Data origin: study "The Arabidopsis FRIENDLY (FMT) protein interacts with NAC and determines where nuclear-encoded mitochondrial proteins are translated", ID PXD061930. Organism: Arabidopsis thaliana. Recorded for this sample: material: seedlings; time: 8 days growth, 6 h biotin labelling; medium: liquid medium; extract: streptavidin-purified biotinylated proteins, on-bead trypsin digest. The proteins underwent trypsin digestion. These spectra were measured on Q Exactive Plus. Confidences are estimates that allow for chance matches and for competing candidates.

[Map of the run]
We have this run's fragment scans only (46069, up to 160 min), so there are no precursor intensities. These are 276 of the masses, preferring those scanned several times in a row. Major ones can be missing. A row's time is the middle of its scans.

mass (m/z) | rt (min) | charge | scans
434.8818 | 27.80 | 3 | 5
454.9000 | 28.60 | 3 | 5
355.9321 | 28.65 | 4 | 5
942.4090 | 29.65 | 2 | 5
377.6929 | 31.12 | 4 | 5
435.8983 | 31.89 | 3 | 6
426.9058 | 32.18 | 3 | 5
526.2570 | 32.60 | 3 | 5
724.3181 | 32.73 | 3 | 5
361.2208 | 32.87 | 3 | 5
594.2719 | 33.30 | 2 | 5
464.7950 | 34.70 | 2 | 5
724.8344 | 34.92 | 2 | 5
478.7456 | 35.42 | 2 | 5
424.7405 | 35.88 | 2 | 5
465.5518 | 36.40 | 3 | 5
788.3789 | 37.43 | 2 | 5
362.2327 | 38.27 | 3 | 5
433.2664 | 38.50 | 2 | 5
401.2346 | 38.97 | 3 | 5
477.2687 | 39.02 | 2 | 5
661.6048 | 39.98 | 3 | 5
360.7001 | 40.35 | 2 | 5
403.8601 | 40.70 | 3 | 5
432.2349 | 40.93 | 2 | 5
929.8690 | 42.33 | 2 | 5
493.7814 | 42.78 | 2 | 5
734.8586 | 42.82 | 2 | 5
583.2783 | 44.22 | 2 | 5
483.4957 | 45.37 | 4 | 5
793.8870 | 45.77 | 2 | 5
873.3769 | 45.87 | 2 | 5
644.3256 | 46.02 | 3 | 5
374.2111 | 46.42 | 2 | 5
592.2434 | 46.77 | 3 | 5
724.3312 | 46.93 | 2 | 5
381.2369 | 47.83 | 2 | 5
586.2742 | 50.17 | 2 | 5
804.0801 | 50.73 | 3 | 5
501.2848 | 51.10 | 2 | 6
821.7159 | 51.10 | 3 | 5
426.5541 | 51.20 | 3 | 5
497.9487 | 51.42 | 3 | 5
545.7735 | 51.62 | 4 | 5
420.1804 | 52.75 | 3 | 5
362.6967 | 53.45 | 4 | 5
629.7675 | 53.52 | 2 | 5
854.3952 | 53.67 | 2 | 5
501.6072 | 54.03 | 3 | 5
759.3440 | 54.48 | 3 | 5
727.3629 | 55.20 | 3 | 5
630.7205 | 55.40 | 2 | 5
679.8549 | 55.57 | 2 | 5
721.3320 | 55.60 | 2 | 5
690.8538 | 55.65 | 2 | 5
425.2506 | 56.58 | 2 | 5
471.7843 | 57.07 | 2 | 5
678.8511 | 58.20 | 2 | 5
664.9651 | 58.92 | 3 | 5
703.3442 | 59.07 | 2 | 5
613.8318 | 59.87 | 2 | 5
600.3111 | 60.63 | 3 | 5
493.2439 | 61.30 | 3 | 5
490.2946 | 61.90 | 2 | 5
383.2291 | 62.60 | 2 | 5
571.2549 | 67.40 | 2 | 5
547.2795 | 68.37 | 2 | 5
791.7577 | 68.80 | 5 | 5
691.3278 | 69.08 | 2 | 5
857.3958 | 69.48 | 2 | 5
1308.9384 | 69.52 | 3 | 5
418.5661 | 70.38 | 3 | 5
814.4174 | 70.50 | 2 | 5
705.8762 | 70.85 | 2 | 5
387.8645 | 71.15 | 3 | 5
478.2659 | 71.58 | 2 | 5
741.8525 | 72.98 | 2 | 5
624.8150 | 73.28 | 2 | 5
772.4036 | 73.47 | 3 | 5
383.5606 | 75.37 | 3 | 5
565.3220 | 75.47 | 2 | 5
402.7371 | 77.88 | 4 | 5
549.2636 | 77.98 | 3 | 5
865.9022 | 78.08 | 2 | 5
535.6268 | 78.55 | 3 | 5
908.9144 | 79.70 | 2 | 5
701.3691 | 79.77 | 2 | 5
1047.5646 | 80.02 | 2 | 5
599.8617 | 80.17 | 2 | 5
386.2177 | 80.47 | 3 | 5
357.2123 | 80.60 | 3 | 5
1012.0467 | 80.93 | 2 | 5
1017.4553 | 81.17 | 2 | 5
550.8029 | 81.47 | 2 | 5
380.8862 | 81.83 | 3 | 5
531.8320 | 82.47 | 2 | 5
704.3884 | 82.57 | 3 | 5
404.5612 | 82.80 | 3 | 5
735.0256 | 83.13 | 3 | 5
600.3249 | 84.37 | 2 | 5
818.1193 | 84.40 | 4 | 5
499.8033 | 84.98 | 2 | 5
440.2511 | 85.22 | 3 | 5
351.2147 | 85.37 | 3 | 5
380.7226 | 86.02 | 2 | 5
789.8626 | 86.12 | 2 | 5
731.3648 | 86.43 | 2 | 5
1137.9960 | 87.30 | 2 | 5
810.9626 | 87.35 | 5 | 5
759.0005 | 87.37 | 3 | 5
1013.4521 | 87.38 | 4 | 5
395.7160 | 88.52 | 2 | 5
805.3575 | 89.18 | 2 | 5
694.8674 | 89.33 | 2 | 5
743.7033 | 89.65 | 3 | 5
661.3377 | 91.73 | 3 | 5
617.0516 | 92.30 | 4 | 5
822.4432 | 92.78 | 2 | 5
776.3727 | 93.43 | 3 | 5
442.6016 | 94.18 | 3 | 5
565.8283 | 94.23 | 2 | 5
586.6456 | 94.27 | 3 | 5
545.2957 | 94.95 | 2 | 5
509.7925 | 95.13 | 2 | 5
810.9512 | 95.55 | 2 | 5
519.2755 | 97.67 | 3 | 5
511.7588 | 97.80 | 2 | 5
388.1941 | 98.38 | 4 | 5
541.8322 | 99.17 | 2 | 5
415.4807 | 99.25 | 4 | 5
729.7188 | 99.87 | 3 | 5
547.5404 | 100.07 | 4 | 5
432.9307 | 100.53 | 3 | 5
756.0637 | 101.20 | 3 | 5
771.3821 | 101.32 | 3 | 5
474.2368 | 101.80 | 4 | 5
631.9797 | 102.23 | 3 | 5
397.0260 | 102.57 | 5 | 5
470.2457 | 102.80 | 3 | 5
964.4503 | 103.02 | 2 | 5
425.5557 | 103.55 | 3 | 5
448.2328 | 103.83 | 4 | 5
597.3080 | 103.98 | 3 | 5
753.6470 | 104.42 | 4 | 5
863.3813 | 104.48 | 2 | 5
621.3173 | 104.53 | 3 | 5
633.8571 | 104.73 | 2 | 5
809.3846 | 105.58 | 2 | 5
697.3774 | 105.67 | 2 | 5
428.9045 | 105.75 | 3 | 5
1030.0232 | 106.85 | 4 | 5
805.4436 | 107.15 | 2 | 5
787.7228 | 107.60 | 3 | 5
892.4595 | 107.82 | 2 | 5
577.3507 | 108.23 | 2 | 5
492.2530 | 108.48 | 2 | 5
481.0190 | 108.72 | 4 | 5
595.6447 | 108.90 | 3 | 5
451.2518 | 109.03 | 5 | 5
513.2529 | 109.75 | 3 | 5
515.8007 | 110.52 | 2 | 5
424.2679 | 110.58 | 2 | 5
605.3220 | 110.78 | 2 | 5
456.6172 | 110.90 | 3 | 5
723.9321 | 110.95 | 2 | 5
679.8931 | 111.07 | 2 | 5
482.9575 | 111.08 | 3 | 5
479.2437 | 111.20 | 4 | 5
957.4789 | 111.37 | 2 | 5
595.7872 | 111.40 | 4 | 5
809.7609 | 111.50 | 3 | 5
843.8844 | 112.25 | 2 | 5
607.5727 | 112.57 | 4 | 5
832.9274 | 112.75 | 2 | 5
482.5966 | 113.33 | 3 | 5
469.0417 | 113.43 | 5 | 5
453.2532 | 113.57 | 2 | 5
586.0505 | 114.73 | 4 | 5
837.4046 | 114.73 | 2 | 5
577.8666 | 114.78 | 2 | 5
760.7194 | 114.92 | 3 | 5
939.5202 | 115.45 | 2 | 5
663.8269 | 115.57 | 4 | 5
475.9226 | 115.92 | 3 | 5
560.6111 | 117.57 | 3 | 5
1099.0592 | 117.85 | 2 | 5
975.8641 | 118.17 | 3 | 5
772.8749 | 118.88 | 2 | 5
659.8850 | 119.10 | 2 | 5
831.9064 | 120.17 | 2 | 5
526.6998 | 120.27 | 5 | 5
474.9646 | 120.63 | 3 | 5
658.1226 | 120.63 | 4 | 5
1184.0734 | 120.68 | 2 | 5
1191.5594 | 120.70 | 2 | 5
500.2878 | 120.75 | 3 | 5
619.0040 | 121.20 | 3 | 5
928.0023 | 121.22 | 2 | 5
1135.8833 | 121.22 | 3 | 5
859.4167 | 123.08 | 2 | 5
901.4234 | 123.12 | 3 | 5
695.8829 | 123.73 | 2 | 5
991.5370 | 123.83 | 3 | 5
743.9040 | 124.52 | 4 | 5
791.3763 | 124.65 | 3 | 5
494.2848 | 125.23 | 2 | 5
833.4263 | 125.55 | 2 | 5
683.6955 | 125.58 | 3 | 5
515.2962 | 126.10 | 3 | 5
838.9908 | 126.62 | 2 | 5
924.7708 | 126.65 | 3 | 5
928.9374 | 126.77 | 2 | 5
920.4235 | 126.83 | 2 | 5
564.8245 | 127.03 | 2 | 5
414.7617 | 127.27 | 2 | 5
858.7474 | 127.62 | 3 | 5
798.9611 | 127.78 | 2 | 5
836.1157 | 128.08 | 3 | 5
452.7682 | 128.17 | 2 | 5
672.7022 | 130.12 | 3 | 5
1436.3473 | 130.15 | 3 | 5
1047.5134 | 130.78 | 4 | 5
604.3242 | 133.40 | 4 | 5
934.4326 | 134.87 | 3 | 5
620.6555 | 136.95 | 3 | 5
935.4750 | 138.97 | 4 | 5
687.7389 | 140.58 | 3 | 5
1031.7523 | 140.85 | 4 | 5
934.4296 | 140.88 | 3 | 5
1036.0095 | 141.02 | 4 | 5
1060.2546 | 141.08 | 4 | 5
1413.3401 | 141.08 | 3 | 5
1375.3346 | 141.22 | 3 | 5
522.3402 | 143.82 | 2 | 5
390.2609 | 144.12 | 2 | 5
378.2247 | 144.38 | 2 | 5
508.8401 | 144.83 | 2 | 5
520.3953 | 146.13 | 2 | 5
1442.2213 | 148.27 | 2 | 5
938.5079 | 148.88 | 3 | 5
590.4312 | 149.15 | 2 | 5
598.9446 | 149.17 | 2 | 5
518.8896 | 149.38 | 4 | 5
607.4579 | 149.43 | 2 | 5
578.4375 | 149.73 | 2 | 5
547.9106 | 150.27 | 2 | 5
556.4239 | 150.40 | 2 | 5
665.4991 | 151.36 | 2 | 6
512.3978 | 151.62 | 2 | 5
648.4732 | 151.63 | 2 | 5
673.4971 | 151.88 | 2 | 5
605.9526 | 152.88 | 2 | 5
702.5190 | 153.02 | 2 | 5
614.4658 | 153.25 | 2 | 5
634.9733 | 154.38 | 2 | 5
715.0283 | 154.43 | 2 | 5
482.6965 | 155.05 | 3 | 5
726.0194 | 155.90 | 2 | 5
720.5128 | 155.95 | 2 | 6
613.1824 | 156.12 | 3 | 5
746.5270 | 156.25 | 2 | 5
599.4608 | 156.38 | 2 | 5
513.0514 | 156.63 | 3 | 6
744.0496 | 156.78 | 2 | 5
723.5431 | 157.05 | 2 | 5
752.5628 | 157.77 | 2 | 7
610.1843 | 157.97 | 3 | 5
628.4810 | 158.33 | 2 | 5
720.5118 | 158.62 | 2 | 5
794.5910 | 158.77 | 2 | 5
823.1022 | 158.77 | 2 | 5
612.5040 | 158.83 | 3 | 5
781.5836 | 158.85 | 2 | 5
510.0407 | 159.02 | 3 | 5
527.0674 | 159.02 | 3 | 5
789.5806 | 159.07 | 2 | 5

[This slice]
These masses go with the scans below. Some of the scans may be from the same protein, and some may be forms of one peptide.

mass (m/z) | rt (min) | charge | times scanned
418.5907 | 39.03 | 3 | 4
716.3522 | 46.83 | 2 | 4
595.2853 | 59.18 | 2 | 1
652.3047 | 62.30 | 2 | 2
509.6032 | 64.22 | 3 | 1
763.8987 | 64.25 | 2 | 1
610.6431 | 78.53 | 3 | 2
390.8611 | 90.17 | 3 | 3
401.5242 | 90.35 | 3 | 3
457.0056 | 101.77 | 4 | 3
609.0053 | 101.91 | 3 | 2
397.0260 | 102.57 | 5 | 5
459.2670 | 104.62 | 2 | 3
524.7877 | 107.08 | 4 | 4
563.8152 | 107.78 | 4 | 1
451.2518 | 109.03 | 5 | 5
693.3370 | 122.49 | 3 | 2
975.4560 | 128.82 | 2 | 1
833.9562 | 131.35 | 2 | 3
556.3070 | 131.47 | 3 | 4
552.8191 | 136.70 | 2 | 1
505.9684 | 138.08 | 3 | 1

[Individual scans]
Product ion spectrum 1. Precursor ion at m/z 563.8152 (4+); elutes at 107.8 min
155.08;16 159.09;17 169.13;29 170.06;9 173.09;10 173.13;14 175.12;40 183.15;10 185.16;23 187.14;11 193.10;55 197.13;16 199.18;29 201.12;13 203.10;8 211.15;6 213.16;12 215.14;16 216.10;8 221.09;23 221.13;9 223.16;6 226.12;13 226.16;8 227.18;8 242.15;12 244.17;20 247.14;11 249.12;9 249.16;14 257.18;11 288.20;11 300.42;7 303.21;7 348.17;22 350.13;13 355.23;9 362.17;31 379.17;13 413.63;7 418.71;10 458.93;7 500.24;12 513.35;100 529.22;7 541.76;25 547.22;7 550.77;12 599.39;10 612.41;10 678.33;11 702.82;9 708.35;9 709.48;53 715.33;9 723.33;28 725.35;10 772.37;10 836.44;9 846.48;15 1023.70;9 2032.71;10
Sequences that fit: {"DRQWHLYTVTDKPVPIKR": "99%"}
From: Acetyl-CoA carboxylase 1 (ACC1, Q38970)
Annotated peaks: imm(W) = 159.09, y1 = 175.12, y4^2 = 257.18, y2 = 303.21, y6^2 = 355.23, b5^2 = 362.17, b6^2 = 418.71, b7^2 = 500.24, y4 = 513.35, b8-18^2 = 541.76, b8^2 = 550.77, y5 = 612.41, b11^2 = 708.35, y6 = 709.48, b5 = 723.33, b12^2 = 772.37

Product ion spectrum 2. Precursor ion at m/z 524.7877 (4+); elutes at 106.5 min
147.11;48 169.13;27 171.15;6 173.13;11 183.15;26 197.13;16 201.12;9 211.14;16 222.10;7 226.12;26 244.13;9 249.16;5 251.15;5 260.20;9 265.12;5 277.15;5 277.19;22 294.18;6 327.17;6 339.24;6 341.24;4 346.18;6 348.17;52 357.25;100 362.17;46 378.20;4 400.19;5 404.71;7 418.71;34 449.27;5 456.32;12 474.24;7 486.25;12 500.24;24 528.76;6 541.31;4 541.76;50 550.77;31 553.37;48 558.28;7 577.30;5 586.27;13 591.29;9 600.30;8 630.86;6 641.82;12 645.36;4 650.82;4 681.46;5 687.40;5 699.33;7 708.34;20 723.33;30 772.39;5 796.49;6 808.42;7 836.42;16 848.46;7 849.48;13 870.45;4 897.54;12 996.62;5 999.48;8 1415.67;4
Compared with scan 1, the neutral mass is about 156.11 Da lighter. The peaks in common include scan 1's b5, b5^2, b6^2, b7^2, b8^2, b11^2 and b12^2. Shifted by that mass: that scan's y4 to 357.25 (y3 here), y6 to 553.37 (y5 here).
Sequences that fit: {"DRQWHLYTVTDKPVPIK": "99%"}
From: Acetyl-CoA carboxylase 1 (ACC1, Q38970)
Annotated peaks: y1 = 147.11, int. PV-28 = 169.13, int. TV-28 = 173.13, int. PI-28 = 183.15, int. PV = 197.13, int. TV = 201.12, int. PI = 211.14, int. DK = 244.13, int. LY-28 = 249.16, int. HL = 251.15, y2 = 260.20, int. YT = 265.12, int. LY = 277.15, y5^2 = 277.19, int. PVP = 294.18, y3-18 = 339.24, y6^2 = 341.24, y3 = 357.25, b5^2 = 362.17, int. LYT = 378.20, b3 = 400.19, b6^2 = 418.71, y8^2 = 449.27, y4 = 456.32, b7^2 = 500.24, b8-18^2 = 541.76, b8^2 = 550.77, y5 = 553.37, a4 = 558.28, b4 = 586.27, b9-18^2 = 591.29, b9^2 = 600.30, y11^2 = 630.86, b10-18^2 = 641.82, b10^2 = 650.82, y6 = 681.46, y12^2 = 687.40, b11-18^2 = 699.33, b11^2 = 708.34, b5 = 723.33, b12^2 = 772.39, y7 = 796.49, a6 = 808.42, b6 = 836.42, b14^2 = 870.45, y8 = 897.54, y9 = 996.62, b7 = 999.48, b11 = 1415.67

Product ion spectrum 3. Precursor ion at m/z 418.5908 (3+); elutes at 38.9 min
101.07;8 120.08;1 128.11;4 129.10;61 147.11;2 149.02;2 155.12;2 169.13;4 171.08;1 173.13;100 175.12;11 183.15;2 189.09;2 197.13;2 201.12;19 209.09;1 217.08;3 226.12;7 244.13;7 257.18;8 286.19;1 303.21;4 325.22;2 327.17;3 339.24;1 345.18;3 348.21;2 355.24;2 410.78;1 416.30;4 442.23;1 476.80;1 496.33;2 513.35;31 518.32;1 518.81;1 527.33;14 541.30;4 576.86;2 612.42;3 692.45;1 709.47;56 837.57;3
Relative to scan 1, this peptide measures about 998.48 Da lighter. Recurring here: that scan's y1, y2, y4, y4^2, y5, y6 and y6^2.
Sequences that fit: {"TVTDKPVPIKR": "99%"}
From: Acetyl-CoA carboxylase 1 (ACC1, Q38970)
Annotated peaks: int. PV-28 = 169.13, a2 = 173.13, y1 = 175.12, int. TD-28 = 189.09, int. PV = 197.13, b2 = 201.12, int. TD = 217.08, int. DK = 244.13, y4^2 = 257.18, y2-17 = 286.19, y2 = 303.21, int. KPV = 325.22, int. TDK-18 = 327.17, int. PIK = 339.24, int. TDK = 345.18, y6^2 = 355.24, y7-17^2 = 410.78, y3 = 416.30, int. TDKP = 442.23, y8^2 = 476.80, y4-17 = 496.33, y4 = 513.35, y9-18^2 = 518.32, y9-17^2 = 518.81, y9^2 = 527.33, y10^2 = 576.86, y5 = 612.42, y6-17 = 692.45, y6 = 709.47, y7 = 837.57

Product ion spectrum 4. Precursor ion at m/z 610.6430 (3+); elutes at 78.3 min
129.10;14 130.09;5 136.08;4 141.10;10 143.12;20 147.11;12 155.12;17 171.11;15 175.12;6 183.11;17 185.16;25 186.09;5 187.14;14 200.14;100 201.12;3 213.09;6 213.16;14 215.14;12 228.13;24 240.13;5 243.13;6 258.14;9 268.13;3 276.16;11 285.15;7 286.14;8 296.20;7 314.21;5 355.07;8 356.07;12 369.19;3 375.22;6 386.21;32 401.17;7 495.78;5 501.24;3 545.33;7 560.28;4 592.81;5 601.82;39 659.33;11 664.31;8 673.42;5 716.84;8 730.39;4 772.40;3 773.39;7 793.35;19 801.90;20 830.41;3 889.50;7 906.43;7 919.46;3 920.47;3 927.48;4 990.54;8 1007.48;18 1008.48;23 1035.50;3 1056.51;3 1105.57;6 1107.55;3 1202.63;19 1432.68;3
Sequences that fit: {"NIGLDDPDTSEKGLVEK": "99%"}
From: Acetyl-CoA carboxylase 1 (ACC1, Q38970)
Annotated peaks: y1-18 = 129.10, y1-17 = 130.09, int. IG-28 = 143.12, y1 = 147.11, int. IG = 171.11, int. LV-28 = 185.16, a2 = 200.14, int. DP = 213.09, int. LV = 213.16, b2 = 228.13, y2-18 = 258.14, b3-17 = 268.13, y2 = 276.16, b3 = 285.15, int. GLD = 286.14, y3 = 375.22, int. GLDD = 401.17, y9^2 = 495.78, y5 = 545.33, y11-18^2 = 592.81, y11^2 = 601.82, y12^2 = 659.33, y6 = 673.42, y13^2 = 716.84, y14^2 = 773.39, y15^2 = 801.90, y8 = 889.50, y9 = 990.54, y10 = 1105.57, y11 = 1202.63, y13 = 1432.68

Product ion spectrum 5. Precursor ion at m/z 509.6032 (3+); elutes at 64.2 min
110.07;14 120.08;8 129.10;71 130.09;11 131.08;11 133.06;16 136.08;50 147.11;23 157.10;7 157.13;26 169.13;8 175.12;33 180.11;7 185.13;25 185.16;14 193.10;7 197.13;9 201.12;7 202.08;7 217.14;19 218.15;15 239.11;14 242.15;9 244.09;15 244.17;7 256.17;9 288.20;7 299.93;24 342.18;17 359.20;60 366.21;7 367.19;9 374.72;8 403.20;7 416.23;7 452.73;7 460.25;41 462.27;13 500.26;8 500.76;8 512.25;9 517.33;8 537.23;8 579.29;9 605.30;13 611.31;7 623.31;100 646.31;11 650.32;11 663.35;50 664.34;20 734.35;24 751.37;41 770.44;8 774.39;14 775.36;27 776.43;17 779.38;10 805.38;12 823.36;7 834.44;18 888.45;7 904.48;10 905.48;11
Sequences that fit: {"LKGYSNIQYTPSR": "98%"}
From: Acetyl-CoA carboxylase 1 (ACC1, Q38970)
Annotated peaks: imm(Y) = 136.08, y1 = 175.12, y3^2 = 180.11, int. SN = 202.08, int. IQ = 242.15, y3-17 = 342.18, y3 = 359.20, y6-18^2 = 367.19, y4 = 460.25, b4 = 462.27, y5-18 = 605.30, y5 = 623.31, b6 = 663.35, y6-17 = 734.35, y6 = 751.37, b7 = 776.43, b8 = 904.48, b8+i = 905.48

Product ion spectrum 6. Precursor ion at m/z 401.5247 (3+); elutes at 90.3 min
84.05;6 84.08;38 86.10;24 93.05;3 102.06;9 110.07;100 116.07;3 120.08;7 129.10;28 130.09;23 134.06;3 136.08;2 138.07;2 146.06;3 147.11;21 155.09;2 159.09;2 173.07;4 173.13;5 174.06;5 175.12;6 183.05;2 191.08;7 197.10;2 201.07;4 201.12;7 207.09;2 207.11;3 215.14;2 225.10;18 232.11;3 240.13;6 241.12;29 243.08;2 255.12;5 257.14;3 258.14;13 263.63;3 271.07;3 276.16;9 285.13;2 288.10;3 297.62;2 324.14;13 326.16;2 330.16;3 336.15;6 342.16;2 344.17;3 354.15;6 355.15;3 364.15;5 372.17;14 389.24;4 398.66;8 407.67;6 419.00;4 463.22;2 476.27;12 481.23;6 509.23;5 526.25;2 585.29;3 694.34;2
Sequences that fit: {"HSFHW[Dioxidation]SLEK": "90%"}
From: Acetyl-CoA carboxylase 1 (ACC1, Q38970)
Annotated peaks: imm(E-18) = 84.05, imm(K-17) = 84.08, imm(L/I) = 86.10, imm(E) = 102.06, imm(H) = 110.07, imm(F) = 120.08, y1-18 = 129.10, y1-17 = 130.09, y1 = 147.11, imm(W) = 159.09, int. SL-28 = 173.13, a2 = 197.10, int. SL = 201.12, b2-18 = 207.09, b2 = 225.10, b4^2 = 255.12, int. FH-28 = 257.14, y2-18 = 258.14, y2 = 276.16, int. FH = 285.13, int. SLE = 330.16, a3 = 344.17, b3-18 = 354.15, b5-18^2 = 355.15, b5^2 = 364.15, b3 = 372.17, y3 = 389.24, b6-18^2 = 398.66, b6^2 = 407.67, y4 = 476.27, y7-17^2 = 481.23, b4 = 509.23, y5 = 694.34

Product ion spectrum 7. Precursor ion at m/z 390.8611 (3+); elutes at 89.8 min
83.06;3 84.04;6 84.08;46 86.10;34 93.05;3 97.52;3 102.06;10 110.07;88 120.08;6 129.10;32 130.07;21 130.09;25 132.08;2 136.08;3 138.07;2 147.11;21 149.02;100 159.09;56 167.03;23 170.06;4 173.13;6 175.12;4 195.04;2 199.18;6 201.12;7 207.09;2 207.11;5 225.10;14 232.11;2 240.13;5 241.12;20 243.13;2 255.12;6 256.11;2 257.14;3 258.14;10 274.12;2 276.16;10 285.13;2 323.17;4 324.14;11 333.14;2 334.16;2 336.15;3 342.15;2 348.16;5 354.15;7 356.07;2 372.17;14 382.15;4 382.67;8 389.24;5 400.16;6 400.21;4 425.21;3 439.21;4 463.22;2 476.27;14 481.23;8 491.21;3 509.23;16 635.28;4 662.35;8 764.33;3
Relative to scan 6, this peptide measures about 31.99 Da lighter. Shared peaks include scan 6's b2, b3, b4, b4^2, y1, y2, y3 and y4. Shifted by that mass, divided by the ion's charge: scan 6's b5^2 to 348.16, y5 to 662.35.
Sequences that fit: {"HSFHWSLEK": "99%"}
From: Acetyl-CoA carboxylase 1 (ACC1, Q38970)
Annotated peaks: imm(E-18) = 84.04, imm(K-17) = 84.08, imm(L/I) = 86.10, imm(E) = 102.06, imm(H) = 110.07, imm(F) = 120.08, y1-18 = 129.10, y1-17 = 130.09, y1 = 147.11, imm(W) = 159.09, int. SL-28 = 173.13, int. SL = 201.12, b2-18 = 207.09, b2 = 225.10, int. LE = 243.13, b4^2 = 255.12, int. WS-18 = 256.11, int. FH-28 = 257.14, y2-18 = 258.14, int. WS = 274.12, y2 = 276.16, int. FH = 285.13, y5-17^2 = 323.17, int. HW = 324.14, b5^2 = 348.16, b3-18 = 354.15, b3 = 372.17, b6-18^2 = 382.67, y3 = 389.24, y6^2 = 400.21, b7-18^2 = 439.21, y4 = 476.27, a4 = 481.23, b4-18 = 491.21, b4 = 509.23, y5 = 662.35, b6-18 = 764.33

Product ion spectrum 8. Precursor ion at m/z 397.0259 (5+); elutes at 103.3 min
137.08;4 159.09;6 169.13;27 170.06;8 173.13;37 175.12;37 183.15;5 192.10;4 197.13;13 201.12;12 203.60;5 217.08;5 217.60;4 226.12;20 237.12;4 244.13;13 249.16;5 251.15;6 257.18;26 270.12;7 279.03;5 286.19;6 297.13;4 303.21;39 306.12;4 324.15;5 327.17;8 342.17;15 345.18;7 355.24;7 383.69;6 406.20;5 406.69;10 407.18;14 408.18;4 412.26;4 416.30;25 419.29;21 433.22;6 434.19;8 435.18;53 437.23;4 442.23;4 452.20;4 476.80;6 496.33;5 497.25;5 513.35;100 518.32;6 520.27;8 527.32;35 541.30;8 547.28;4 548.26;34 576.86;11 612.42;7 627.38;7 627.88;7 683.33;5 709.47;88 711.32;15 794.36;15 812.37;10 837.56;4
Against scan 1, the neutral mass is about 271.14 Da lighter. The peaks in common include scan 1's y1, y2, y4, y4^2, y5, y6 and y6^2. Shifted by that mass: scan 1's b5 to 452.20 (b3 here).
Sequences that fit: {"QWHLYTVTDKPVPIKR": "99%"}
From: Acetyl-CoA carboxylase 1 (ACC1, Q38970)
Annotated peaks: imm(W) = 159.09, int. PV-28 = 169.13, int. TV-28 = 173.13, y1 = 175.12, int. PV = 197.13, int. TV = 201.12, int. TD = 217.08, b3-18^2 = 217.60, int. DK = 244.13, int. HL = 251.15, y4^2 = 257.18, y2-17 = 286.19, b2-18 = 297.13, y2 = 303.21, int. WH = 324.15, int. TDK-18 = 327.17, int. TDK = 345.18, y6^2 = 355.24, b6-18^2 = 406.20, b6-17^2 = 406.69, y3 = 416.30, y7^2 = 419.29, b3-18 = 434.19, b3-17 = 435.18, int. TDKP = 442.23, b3 = 452.20, y8^2 = 476.80, y4-17 = 496.33, y4 = 513.35, y9-18^2 = 518.32, y9^2 = 527.32, b4-18 = 547.28, b4-17 = 548.26, y10^2 = 576.86, y5 = 612.42, y11^2 = 627.38, y11^2+i = 627.88, y6 = 709.47, b5-17 = 711.32, b6-17 = 812.37, y7 = 837.56

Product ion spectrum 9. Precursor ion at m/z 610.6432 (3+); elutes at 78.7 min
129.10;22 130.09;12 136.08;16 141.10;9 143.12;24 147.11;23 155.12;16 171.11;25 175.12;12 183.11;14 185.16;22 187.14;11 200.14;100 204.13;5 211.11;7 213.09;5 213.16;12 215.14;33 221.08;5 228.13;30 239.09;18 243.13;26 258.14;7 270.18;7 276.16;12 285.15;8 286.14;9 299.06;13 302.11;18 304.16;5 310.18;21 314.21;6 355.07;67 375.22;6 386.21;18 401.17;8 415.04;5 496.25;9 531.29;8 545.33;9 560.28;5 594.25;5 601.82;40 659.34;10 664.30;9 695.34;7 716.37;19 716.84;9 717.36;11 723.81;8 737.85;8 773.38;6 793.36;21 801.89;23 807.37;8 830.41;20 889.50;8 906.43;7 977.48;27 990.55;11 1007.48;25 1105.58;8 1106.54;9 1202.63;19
Same precursor as scan 4 and at about the same time. The peaks in common include that scan's y8, y9, y10, y11, y11^2, y13^2, y14^2 and y15^2.
Sequences that fit: {"NIGLDDPDTSEKGLVEK": "99%"}
From: Acetyl-CoA carboxylase 1 (ACC1, Q38970)
Annotated peaks: y1-18 = 129.10, y1-17 = 130.09, y1 = 147.11, a2 = 200.14, b2-17 = 211.11, b2 = 228.13, y2-18 = 258.14, int. GLV = 270.18, y2 = 276.16, b3 = 285.15, int. GLD = 286.14, y3 = 375.22, int. GLDD = 401.17, y5 = 545.33, y11^2 = 601.82, y13^2 = 716.84, y14^2 = 773.38, y15^2 = 801.89, y8 = 889.50, y9 = 990.55, y10 = 1105.58, y11 = 1202.63

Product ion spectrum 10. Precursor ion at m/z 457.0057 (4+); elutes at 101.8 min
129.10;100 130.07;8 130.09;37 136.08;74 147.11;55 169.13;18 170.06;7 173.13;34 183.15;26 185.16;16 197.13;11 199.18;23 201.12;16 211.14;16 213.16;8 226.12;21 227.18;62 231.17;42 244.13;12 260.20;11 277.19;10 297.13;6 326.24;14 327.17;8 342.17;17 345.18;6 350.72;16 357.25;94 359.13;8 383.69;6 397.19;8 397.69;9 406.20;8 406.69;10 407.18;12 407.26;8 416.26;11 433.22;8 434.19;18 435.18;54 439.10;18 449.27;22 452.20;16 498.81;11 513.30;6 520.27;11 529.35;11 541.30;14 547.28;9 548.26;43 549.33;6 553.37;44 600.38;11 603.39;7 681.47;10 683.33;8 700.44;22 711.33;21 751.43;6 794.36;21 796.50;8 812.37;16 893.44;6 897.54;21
Compared with scan 8, this peptide measures about 156.10 Da lighter. Shared peaks include scan 8's b3. Moved by the same mass, divided by the ion's charge: that scan's y2 to 147.11 (y1 here), y3 to 260.20 (y2 here), y4 to 357.25 (y3 here), y6 to 553.37 (y5 here), y6^2 to 277.19 (y5^2 here).
Sequences that fit: {"QWHLYTVTDKPVPIK": "99%"}
From: Acetyl-CoA carboxylase 1 (ACC1, Q38970)
Annotated peaks: y1-18 = 129.10, y1-17 = 130.09, imm(Y) = 136.08, y1 = 147.11, int. PV-28 = 169.13, int. TV-28 = 173.13, int. PI-28 = 183.15, int. PV = 197.13, int. TV = 201.12, int. PI = 211.14, int. DK = 244.13, y2 = 260.20, y5^2 = 277.19, b2-18 = 297.13, int. TDK-18 = 327.17, int. TDK = 345.18, y3 = 357.25, b6-18^2 = 406.20, b6-17^2 = 406.69, int. PVPI = 407.26, b3-18 = 434.19, b3-17 = 435.18, y8^2 = 449.27, b3 = 452.20, y9^2 = 498.81, b4-18 = 547.28, b4-17 = 548.26, y10^2 = 549.33, y5 = 553.37, y6 = 681.47, b5-17 = 711.33, y7 = 796.50, b6-17 = 812.37, y8 = 897.54

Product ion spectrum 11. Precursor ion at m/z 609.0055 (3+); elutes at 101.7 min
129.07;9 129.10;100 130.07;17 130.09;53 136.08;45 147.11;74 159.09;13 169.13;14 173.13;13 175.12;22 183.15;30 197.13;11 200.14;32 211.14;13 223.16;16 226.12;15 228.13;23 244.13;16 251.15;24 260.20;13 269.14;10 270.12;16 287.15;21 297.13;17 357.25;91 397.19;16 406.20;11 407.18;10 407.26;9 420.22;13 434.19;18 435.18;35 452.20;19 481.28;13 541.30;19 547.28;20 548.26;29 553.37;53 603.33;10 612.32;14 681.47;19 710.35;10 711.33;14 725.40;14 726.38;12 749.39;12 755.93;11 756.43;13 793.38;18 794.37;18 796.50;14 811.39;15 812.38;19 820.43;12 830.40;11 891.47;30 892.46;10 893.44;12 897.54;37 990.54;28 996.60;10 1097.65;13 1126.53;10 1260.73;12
The same neutral mass as scan 10, at another charge and at about the same time. Shared peaks include that scan's b3, y1, y2, y3, y5, y6, y7 and y8.
Sequences that fit: {"QWHLYTVTDKPVPIK": "99%"}
From: Acetyl-CoA carboxylase 1 (ACC1, Q38970)
Annotated peaks: y1-18 = 129.10, y1-17 = 130.09, imm(Y) = 136.08, y1 = 147.11, imm(W) = 159.09, int. PV-28 = 169.13, int. PI-28 = 183.15, int. PV = 197.13, int. PI = 211.14, int. HL-28 = 223.16, int. DK = 244.13, int. HL = 251.15, y2 = 260.20, a2 = 287.15, b2-18 = 297.13, y3 = 357.25, b6-18^2 = 406.20, int. PVPI = 407.26, b3-18 = 434.19, b3-17 = 435.18, b3 = 452.20, b4-18 = 547.28, b4-17 = 548.26, y5 = 553.37, precursor-17^3 = 603.33, y6 = 681.47, b5-17 = 711.33, y13^2 = 755.93, y13^2+i = 756.43, y7 = 796.50, b6-18 = 811.39, y8 = 897.54, y9 = 996.60, y10 = 1097.65, b9-18 = 1126.53, y11 = 1260.73

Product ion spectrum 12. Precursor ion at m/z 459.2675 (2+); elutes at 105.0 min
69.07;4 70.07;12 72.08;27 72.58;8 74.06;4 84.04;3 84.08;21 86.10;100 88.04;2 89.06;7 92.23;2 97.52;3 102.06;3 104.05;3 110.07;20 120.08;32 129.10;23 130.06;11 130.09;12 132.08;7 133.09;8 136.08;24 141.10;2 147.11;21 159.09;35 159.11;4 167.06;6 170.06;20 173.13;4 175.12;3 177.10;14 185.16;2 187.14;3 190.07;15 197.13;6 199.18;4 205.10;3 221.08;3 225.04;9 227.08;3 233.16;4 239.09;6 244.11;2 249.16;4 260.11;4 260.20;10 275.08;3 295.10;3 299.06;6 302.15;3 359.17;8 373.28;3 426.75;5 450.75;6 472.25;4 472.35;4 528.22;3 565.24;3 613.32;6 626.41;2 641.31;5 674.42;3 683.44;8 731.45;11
Sequences that fit: {"WGAMVIIK": "99%"}
From: Acetyl-CoA carboxylase 1 (ACC1, Q38970)
Annotated peaks: imm(V) = 72.08, imm(K-17) = 84.08, imm(L/I) = 86.10, imm(M) = 104.05, y1-18 = 129.10, y1-17 = 130.09, y1 = 147.11, imm(W) = 159.09, b2 = 244.11, int. GAM = 260.11, y2 = 260.20, int. AMV = 302.15, int. GAMV = 359.17, y3 = 373.28, precursor-17^2 = 450.75, y4 = 472.35, y6 = 674.42, y7 = 731.45

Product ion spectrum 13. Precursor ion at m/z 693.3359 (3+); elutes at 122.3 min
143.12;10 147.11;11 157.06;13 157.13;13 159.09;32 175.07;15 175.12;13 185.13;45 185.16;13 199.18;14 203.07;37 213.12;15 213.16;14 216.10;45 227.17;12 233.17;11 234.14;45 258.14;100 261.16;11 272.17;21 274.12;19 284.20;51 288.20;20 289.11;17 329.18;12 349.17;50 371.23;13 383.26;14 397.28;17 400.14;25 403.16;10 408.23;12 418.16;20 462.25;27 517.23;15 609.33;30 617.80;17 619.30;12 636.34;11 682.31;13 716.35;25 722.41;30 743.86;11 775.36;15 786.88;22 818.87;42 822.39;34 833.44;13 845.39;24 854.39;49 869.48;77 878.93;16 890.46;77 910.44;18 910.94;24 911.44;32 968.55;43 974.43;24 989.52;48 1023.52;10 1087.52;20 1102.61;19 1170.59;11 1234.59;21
Sequences that fit: {"SGLLASWEFLEEHM[Oxidation]ERK": "99%"}
From: Acetyl-CoA carboxylase 1 (ACC1, Q38970)
Annotated peaks: y1 = 147.11, imm(W) = 159.09, b3 = 258.14, int. GLL = 284.20, b4 = 371.23, int. SWE = 403.16, y9^2 = 617.80, y10^2 = 682.31, y5 = 716.35, y11^2 = 775.36, y12-64^2 = 786.88, y12^2 = 818.87, y13-64^2 = 822.39, y6 = 845.39, y13^2 = 854.39, y14-64^2 = 878.93, y7-64 = 910.44, y14^2 = 910.94, y14^2+i = 911.44, y7 = 974.43, y8-64 = 1023.52, y8 = 1087.52, y9-64 = 1170.59, y9 = 1234.59

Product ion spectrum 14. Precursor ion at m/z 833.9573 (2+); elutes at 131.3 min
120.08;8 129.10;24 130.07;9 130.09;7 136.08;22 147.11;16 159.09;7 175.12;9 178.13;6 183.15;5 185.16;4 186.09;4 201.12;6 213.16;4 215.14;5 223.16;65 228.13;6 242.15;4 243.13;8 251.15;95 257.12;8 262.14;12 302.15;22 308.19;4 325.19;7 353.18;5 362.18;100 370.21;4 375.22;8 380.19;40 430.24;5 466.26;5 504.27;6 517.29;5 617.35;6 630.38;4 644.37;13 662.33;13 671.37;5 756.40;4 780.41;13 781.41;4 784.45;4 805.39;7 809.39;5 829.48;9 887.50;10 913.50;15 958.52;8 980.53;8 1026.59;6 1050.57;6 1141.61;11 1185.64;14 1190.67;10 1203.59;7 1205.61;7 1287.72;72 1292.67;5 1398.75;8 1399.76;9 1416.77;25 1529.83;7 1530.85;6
Sequences that fit: {"HLEPPLSIYLELDK": "99%"}
From: Acetyl-CoA carboxylase 1 (ACC1, Q38970)
Annotated peaks: y1-18 = 129.10, y1-17 = 130.09, imm(Y) = 136.08, y1 = 147.11, int. LS = 201.12, int. LE-28 = 215.14, a2 = 223.16, int. LE = 243.13, b2 = 251.15, y2 = 262.14, b3-18 = 362.18, y3 = 375.22, b3 = 380.19, y4 = 504.27, y5 = 617.35, y11^2 = 644.37, y6 = 780.41, b8 = 887.50, y8 = 980.53, b9 = 1050.57, y10 = 1190.67, y11 = 1287.72, y12-18 = 1398.75, y12-18+i = 1399.76, y12 = 1416.77

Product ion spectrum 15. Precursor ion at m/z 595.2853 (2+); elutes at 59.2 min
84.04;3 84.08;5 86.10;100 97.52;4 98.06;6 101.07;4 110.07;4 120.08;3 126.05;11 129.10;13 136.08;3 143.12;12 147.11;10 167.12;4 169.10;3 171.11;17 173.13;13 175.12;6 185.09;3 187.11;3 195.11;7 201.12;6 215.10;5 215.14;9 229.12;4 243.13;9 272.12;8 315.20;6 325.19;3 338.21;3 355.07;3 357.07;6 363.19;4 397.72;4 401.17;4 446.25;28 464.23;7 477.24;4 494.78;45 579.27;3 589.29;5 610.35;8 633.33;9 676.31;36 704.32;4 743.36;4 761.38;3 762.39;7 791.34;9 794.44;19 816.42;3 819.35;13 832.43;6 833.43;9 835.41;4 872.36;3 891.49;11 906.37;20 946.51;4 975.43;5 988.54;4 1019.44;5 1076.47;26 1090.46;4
Sequences that fit: {"IGLDDPDTSEK": "99%"}
From: Acetyl-CoA carboxylase 1 (ACC1, Q38970)
Annotated peaks: imm(E-18) = 84.04, imm(K-17) = 84.08, imm(L/I) = 86.10, y1-18 = 129.10, a2 = 143.12, y1 = 147.11, b2 = 171.11, int. LD-28 = 201.12, int. LD = 229.12, y3 = 363.19, int. GLDD = 401.17, y4 = 464.23, y6 = 676.31, y7 = 791.34, y8 = 906.37, y10 = 1076.47

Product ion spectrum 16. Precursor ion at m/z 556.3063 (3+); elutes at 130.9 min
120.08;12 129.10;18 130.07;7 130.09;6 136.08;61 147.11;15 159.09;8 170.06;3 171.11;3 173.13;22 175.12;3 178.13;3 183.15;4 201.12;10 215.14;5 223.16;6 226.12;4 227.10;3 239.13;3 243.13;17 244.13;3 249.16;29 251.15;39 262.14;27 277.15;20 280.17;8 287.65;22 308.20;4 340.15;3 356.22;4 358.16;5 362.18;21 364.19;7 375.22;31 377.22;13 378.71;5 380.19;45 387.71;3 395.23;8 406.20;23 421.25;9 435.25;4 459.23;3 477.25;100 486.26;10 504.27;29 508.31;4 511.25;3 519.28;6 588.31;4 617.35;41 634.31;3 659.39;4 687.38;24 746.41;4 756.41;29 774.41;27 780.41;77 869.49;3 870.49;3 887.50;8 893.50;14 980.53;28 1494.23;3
The same neutral mass as scan 14, at another charge and at about the same time. Shared peaks include that scan's b8, y1, y2, y3, y4, y5, y6 and y8.
Sequences that fit: {"HLEPPLSIYLELDK": "99%"}
From: Acetyl-CoA carboxylase 1 (ACC1, Q38970)
Annotated peaks: y1-18 = 129.10, y1-17 = 130.09, imm(Y) = 136.08, y1 = 147.11, int. LS-28 = 173.13, int. LS = 201.12, int. LE-28 = 215.14, a2 = 223.16, int. EP = 227.10, b4^2 = 239.13, int. LE = 243.13, int. IY-28 = 249.16, b2 = 251.15, y2 = 262.14, int. IY = 277.15, b5^2 = 287.65, int. PPL = 308.20, int. ELD-18 = 340.15, int. LEL = 356.22, int. ELD = 358.16, b3-18 = 362.18, int. SIY = 364.19, y3 = 375.22, b7-18^2 = 378.71, b3 = 380.19, b7^2 = 387.71, int. PPLS = 395.23, int. YLE = 406.20, b8-18^2 = 435.25, b4-18 = 459.23, b4 = 477.25, y4-18 = 486.26, y4 = 504.27, int. PPLSI = 508.31, int. IYLE = 519.28, y5 = 617.35, a6 = 659.39, b6 = 687.38, b7-18 = 756.41, b7 = 774.41, y6 = 780.41, b8-18 = 869.49, b8-18+i = 870.49, b8 = 887.50, y7 = 893.50, y8 = 980.53

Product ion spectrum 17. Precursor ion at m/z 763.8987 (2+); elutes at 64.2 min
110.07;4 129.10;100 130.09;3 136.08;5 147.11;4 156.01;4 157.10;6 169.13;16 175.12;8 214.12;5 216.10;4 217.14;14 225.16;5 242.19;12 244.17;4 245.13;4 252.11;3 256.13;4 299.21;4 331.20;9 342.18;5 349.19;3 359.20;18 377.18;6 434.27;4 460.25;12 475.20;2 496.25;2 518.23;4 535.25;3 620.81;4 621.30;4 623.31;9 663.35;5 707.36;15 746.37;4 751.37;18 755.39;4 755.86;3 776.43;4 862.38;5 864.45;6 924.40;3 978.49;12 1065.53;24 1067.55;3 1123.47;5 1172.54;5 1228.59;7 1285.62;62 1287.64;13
Same neutral mass as scan 5, in a different charge state and at about the same time. Shared peaks include that scan's b6, b7, y1, y3, y4, y5 and y6.
Sequences that fit: {"LKGYSNIQYTPSR": "99%"}
From: Acetyl-CoA carboxylase 1 (ACC1, Q38970)
Annotated peaks: imm(Y) = 136.08, y1 = 175.12, b2-17 = 225.16, b2 = 242.19, b3 = 299.21, y3-17 = 342.18, int. KGY = 349.19, y3 = 359.20, y4 = 460.25, y5 = 623.31, b6 = 663.35, y12^2 = 707.36, y6 = 751.37, precursor-17^2 = 755.39, b7 = 776.43, y7 = 864.45, y8 = 978.49, y9 = 1065.53, b9 = 1067.55, y10 = 1228.59, y11 = 1285.62

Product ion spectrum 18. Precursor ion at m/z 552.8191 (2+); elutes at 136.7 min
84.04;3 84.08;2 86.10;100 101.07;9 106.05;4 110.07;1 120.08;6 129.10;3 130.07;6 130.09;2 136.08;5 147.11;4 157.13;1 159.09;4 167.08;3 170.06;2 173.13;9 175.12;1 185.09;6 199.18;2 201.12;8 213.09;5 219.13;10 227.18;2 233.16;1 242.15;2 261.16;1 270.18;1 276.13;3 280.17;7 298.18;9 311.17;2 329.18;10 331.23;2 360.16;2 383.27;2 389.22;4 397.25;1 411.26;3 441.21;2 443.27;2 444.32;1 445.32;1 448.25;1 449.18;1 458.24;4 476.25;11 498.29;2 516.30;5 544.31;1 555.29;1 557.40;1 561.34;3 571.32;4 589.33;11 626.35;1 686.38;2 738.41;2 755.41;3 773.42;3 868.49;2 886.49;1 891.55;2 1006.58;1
Sequences that fit: {"SLQFLPSIIS": "99%"}
From: Acetyl-CoA carboxylase 1 (ACC1, Q38970)
Annotated peaks: imm(Q-17) = 84.04, imm(L/I) = 86.10, imm(Q) = 101.07, y1 = 106.05, imm(F) = 120.08, int. PS-18 = 167.08, a2 = 173.13, int. PS = 185.09, int. II-28 = 199.18, b2 = 201.12, y2 = 219.13, int. II = 227.18, int. FL-28 = 233.16, int. LQ = 242.15, int. FL = 261.16, int. QF = 276.13, int. LPS-18 = 280.17, int. LPS = 298.18, b3-18 = 311.17, b3 = 329.18, int. LQF = 389.22, int. LPSI = 411.26, a4 = 448.25, b4-18 = 458.24, b4 = 476.25, y5-18 = 498.29, y5 = 516.30, precursor-17^2 = 544.31, b5-18 = 571.32, b5 = 589.33, b6 = 686.38, b7-18 = 755.41, b7 = 773.42, b8-18 = 868.49, b8 = 886.49

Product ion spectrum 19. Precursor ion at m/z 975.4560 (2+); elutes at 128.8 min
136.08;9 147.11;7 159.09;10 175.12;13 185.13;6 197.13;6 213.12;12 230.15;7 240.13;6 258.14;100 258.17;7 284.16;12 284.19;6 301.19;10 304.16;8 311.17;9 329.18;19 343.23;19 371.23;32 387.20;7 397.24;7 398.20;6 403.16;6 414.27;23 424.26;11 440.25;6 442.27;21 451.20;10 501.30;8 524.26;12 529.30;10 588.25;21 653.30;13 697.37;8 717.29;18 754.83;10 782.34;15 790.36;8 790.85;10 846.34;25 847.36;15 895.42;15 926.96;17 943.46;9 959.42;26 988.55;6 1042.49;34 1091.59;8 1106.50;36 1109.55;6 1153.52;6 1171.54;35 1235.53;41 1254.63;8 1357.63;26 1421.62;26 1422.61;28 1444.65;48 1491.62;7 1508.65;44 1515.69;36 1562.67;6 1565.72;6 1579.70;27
Relative to scan 13, this peptide measures about 128.09 Da lighter. The peaks in common include scan 13's b3 and b4. Moved by the same mass: scan 13's y5 to 588.25 (y4 here), y6 to 717.29 (y5 here), y7 to 846.34 (y6 here), y8 to 959.42 (y7 here), y9 to 1106.50 (y8 here).
Sequences that fit: {"SGLLASWEFLEEHM[Oxidation]ER": "99%"}
From: Acetyl-CoA carboxylase 1 (ACC1, Q38970)
Annotated peaks: imm(W) = 159.09, y1 = 175.12, int. LA = 185.13, a3 = 230.15, b3-18 = 240.13, b3 = 258.14, y2 = 304.16, a4 = 343.23, b4 = 371.23, int. SWE = 403.16, a5 = 414.27, b5-18 = 424.26, b5 = 442.27, y3 = 451.20, a6 = 501.30, y4-64 = 524.26, b6 = 529.30, y4 = 588.25, y5-64 = 653.30, b7-18 = 697.37, y5 = 717.29, y11^2 = 754.83, y6-64 = 782.34, y12^2 = 790.36, y6 = 846.34, y7-64 = 895.42, precursor-64^2 = 943.46, y7 = 959.42, y8-64 = 1042.49, y8 = 1106.50, y9-64 = 1171.54, y9 = 1235.53, y10 = 1421.62, y10+i = 1422.61, y11-64 = 1444.65, y11-17 = 1491.62, y11 = 1508.65, y12-64 = 1515.69, y12-17 = 1562.67, y12 = 1579.70

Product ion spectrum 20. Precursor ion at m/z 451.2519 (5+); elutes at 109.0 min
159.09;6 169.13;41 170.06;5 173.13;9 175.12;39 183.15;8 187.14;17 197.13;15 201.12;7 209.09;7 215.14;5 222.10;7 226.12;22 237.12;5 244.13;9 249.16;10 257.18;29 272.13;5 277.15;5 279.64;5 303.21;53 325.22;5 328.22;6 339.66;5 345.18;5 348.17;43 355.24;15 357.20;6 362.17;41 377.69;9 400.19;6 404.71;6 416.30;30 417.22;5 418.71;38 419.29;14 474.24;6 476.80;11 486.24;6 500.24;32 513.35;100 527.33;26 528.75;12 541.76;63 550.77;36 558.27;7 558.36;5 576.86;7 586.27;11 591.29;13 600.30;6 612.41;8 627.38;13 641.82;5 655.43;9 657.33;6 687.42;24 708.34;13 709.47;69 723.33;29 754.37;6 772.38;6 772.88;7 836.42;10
The same neutral mass as scan 1, in a different charge state. Shared peaks include scan 1's b12^2, y1, y2, y4, y4^2, y5, y6 and y6^2.
Sequences that fit: {"DRQWHLYTVTDKPVPIKR": "99%"}
From: Acetyl-CoA carboxylase 1 (ACC1, Q38970)
Annotated peaks: imm(W) = 159.09, int. PV-28 = 169.13, int. TV-28 = 173.13, y1 = 175.12, int. PV = 197.13, int. TV = 201.12, int. DK = 244.13, int. LY-28 = 249.16, y4^2 = 257.18, b2 = 272.13, int. LY = 277.15, y2 = 303.21, int. KPV = 325.22, int. TDK = 345.18, y6^2 = 355.24, b5^2 = 362.17, b3 = 400.19, y3 = 416.30, b6^2 = 418.71, y7^2 = 419.29, y8^2 = 476.80, b7^2 = 500.24, y4 = 513.35, y9^2 = 527.33, b8-18^2 = 541.76, b8^2 = 550.77, a4 = 558.27, y10^2 = 576.86, b4 = 586.27, b9-18^2 = 591.29, b9^2 = 600.30, y5 = 612.41, y11^2 = 627.38, b10-18^2 = 641.82, b11^2 = 708.34, y6 = 709.47, b5 = 723.33, b12^2 = 772.38, b12^2+i = 772.88, b6 = 836.42

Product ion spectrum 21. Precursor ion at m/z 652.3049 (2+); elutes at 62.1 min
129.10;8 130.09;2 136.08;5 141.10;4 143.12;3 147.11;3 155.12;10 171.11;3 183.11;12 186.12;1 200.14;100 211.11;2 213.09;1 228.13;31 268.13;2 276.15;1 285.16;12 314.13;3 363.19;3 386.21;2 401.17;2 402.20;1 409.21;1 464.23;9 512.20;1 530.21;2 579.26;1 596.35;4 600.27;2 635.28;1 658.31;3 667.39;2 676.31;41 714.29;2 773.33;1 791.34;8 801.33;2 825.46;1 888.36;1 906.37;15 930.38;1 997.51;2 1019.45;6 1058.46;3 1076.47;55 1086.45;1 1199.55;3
Against scan 15, the neutral mass is about 114.04 Da heavier. Shared peaks include scan 15's y1, y3, y4, y6, y7, y8 and y10. Moved by the same mass: scan 15's b2 to 285.16 (b3 here).
Sequences that fit: {"NIGLDDPDTSEK": "99%"}
From: Acetyl-CoA carboxylase 1 (ACC1, Q38970)
Annotated peaks: y1-18 = 129.10, y1-17 = 130.09, int. IG-28 = 143.12, y1 = 147.11, int. IG = 171.11, a2 = 200.14, b2-17 = 211.11, int. DP = 213.09, b2 = 228.13, b3-17 = 268.13, y2 = 276.15, b3 = 285.16, int. PDT = 314.13, y3 = 363.19, int. GLDD = 401.17, y4 = 464.23, int. PDTSE = 530.21, y5 = 579.26, y6-18 = 658.31, y6 = 676.31, y7-18 = 773.33, y7 = 791.34, y8-18 = 888.36, y8 = 906.37, y9 = 1019.45, y10-18 = 1058.46, y10 = 1076.47

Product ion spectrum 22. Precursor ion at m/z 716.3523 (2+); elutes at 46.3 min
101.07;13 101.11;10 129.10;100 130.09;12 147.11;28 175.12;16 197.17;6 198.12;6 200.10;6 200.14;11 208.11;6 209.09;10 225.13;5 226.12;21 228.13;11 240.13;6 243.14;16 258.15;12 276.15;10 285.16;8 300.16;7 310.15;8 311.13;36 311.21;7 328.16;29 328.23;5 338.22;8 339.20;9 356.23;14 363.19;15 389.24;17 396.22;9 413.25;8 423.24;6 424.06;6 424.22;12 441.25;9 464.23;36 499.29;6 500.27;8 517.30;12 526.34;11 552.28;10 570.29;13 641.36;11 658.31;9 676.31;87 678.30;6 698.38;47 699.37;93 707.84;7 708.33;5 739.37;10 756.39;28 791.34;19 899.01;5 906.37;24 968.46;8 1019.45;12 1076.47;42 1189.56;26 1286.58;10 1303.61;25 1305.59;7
Relative to scan 21, this peptide measures about 128.09 Da heavier. Shared peaks include scan 21's y2, y3, y4, y6, y7, y8, y9 and y10. Moved by the same mass: scan 21's b2 to 356.23 (b3 here), b3 to 413.25 (b4 here).
Sequences that fit: {"KNIGLDDPDTSEK": "99%"}
From: Acetyl-CoA carboxylase 1 (ACC1, Q38970)
Annotated peaks: a1 = 101.11, y1-18 = 129.10, y1-17 = 130.09, y1 = 147.11, int. NI-28 = 200.14, b2-18 = 225.13, b2-17 = 226.12, int. NI = 228.13, b2 = 243.14, y2-18 = 258.15, y2 = 276.15, int. NIG = 285.16, a3 = 328.23, b3-18 = 338.22, b3-17 = 339.20, b3 = 356.23, y3 = 363.19, b4-17 = 396.22, b4 = 413.25, y4 = 464.23, b5 = 526.34, b6 = 641.36, y6-18 = 658.31, y6 = 676.31, precursor-17^2 = 707.84, b7 = 756.39, y7 = 791.34, y8 = 906.37, b9 = 968.46, y9 = 1019.45, y10 = 1076.47, y11 = 1189.56, y12-17 = 1286.58, y12 = 1303.61

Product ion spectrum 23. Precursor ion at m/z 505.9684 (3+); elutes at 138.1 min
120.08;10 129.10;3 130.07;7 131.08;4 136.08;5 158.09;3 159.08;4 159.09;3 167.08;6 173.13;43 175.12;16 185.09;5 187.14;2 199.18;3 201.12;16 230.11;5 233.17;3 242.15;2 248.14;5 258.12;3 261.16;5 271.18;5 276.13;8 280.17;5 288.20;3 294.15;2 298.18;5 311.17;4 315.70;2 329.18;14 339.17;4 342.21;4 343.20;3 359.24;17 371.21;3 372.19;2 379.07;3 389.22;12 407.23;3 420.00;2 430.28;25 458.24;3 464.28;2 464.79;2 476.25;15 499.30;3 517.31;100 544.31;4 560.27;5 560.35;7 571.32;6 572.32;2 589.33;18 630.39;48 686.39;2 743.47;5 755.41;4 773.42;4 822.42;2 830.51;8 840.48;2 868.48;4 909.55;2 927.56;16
Against scan 18, this peptide measures about 411.26 Da heavier. The peaks in common include that scan's b2, b3, b4, b5, b6 and b7. Moved by the same mass: that scan's y1 to 517.31 (y5 here), y2 to 630.39 (y6 here), y5 to 927.56 (y9 here).
Sequences that fit: {"SLQFLPSIISAALR": "99%"}
From: Acetyl-CoA carboxylase 1 (ACC1, Q38970)
Annotated peaks: imm(F) = 120.08, int. SA-28 = 131.08, y1-17 = 158.09, int. SA = 159.08, int. PS-18 = 167.08, a2 = 173.13, y1 = 175.12, int. PS = 185.09, b2 = 201.12, int. SAA = 230.11, int. FL-28 = 233.17, int. LQ = 242.15, int. QF-28 = 248.14, int. FL = 261.16, y2-17 = 271.18, int. QF = 276.13, int. LPS-18 = 280.17, y2 = 288.20, int. LPS = 298.18, b3-18 = 311.17, y6^2 = 315.70, b3 = 329.18, y3-17 = 342.21, int. ISAA = 343.20, y3 = 359.24, int. LQF = 389.22, y4 = 430.28, b4-18 = 458.24, y9^2 = 464.28, y9^2+i = 464.79, b4 = 476.25, y5-18 = 499.30, y5 = 517.31, b5-18 = 571.32, b5 = 589.33, y6 = 630.39, b6 = 686.39, y7 = 743.47, b7-18 = 755.41, b7 = 773.42, y8 = 830.51, y9-18 = 909.55, y9 = 927.56

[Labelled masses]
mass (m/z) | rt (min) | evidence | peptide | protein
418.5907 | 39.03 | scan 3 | TVTDKPVPIKR | ACC1
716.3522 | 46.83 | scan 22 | KNIGLDDPDTSEK | ACC1
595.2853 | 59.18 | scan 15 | IGLDDPDTSEK | ACC1
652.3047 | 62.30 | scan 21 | NIGLDDPDTSEK | ACC1
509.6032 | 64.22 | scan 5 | LKGYSNIQYTPSR | ACC1
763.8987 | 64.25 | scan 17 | LKGYSNIQYTPSR | ACC1
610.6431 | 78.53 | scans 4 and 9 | NIGLDDPDTSEKGLVEK | ACC1
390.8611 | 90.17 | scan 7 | HSFHWSLEK | ACC1
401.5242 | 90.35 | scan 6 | HSFHW[Dioxidation]SLEK | ACC1
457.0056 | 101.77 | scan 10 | QWHLYTVTDKPVPIK | ACC1
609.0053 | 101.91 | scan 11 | QWHLYTVTDKPVPIK | ACC1
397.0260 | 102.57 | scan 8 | QWHLYTVTDKPVPIKR | ACC1
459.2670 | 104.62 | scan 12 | WGAMVIIK | ACC1
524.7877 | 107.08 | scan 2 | DRQWHLYTVTDKPVPIK | ACC1
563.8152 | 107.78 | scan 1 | DRQWHLYTVTDKPVPIKR | ACC1
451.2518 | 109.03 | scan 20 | DRQWHLYTVTDKPVPIKR | ACC1
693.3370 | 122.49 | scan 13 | SGLLASWEFLEEHM[Oxidation]ERK | ACC1
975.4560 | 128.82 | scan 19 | SGLLASWEFLEEHM[Oxidation]ER | ACC1
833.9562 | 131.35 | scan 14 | HLEPPLSIYLELDK | ACC1
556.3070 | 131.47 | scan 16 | HLEPPLSIYLELDK | ACC1
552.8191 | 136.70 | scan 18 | SLQFLPSIIS | ACC1
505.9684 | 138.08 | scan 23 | SLQFLPSIISAALR | ACC1

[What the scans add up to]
- Scans 1, 2, 3, 4, 5, 6, 7, 8, 9, 10, 11, 12, 13, 14, 15, 16, 17, 18, 19, 20, 21, 22 and 23: 17 peptides of Acetyl-CoA carboxylase 1 (ACC1, Q38970). These scans cover residues 1096-1129, 1135-1156, 1241-1249 and 1260-1304 of its 2254 residues.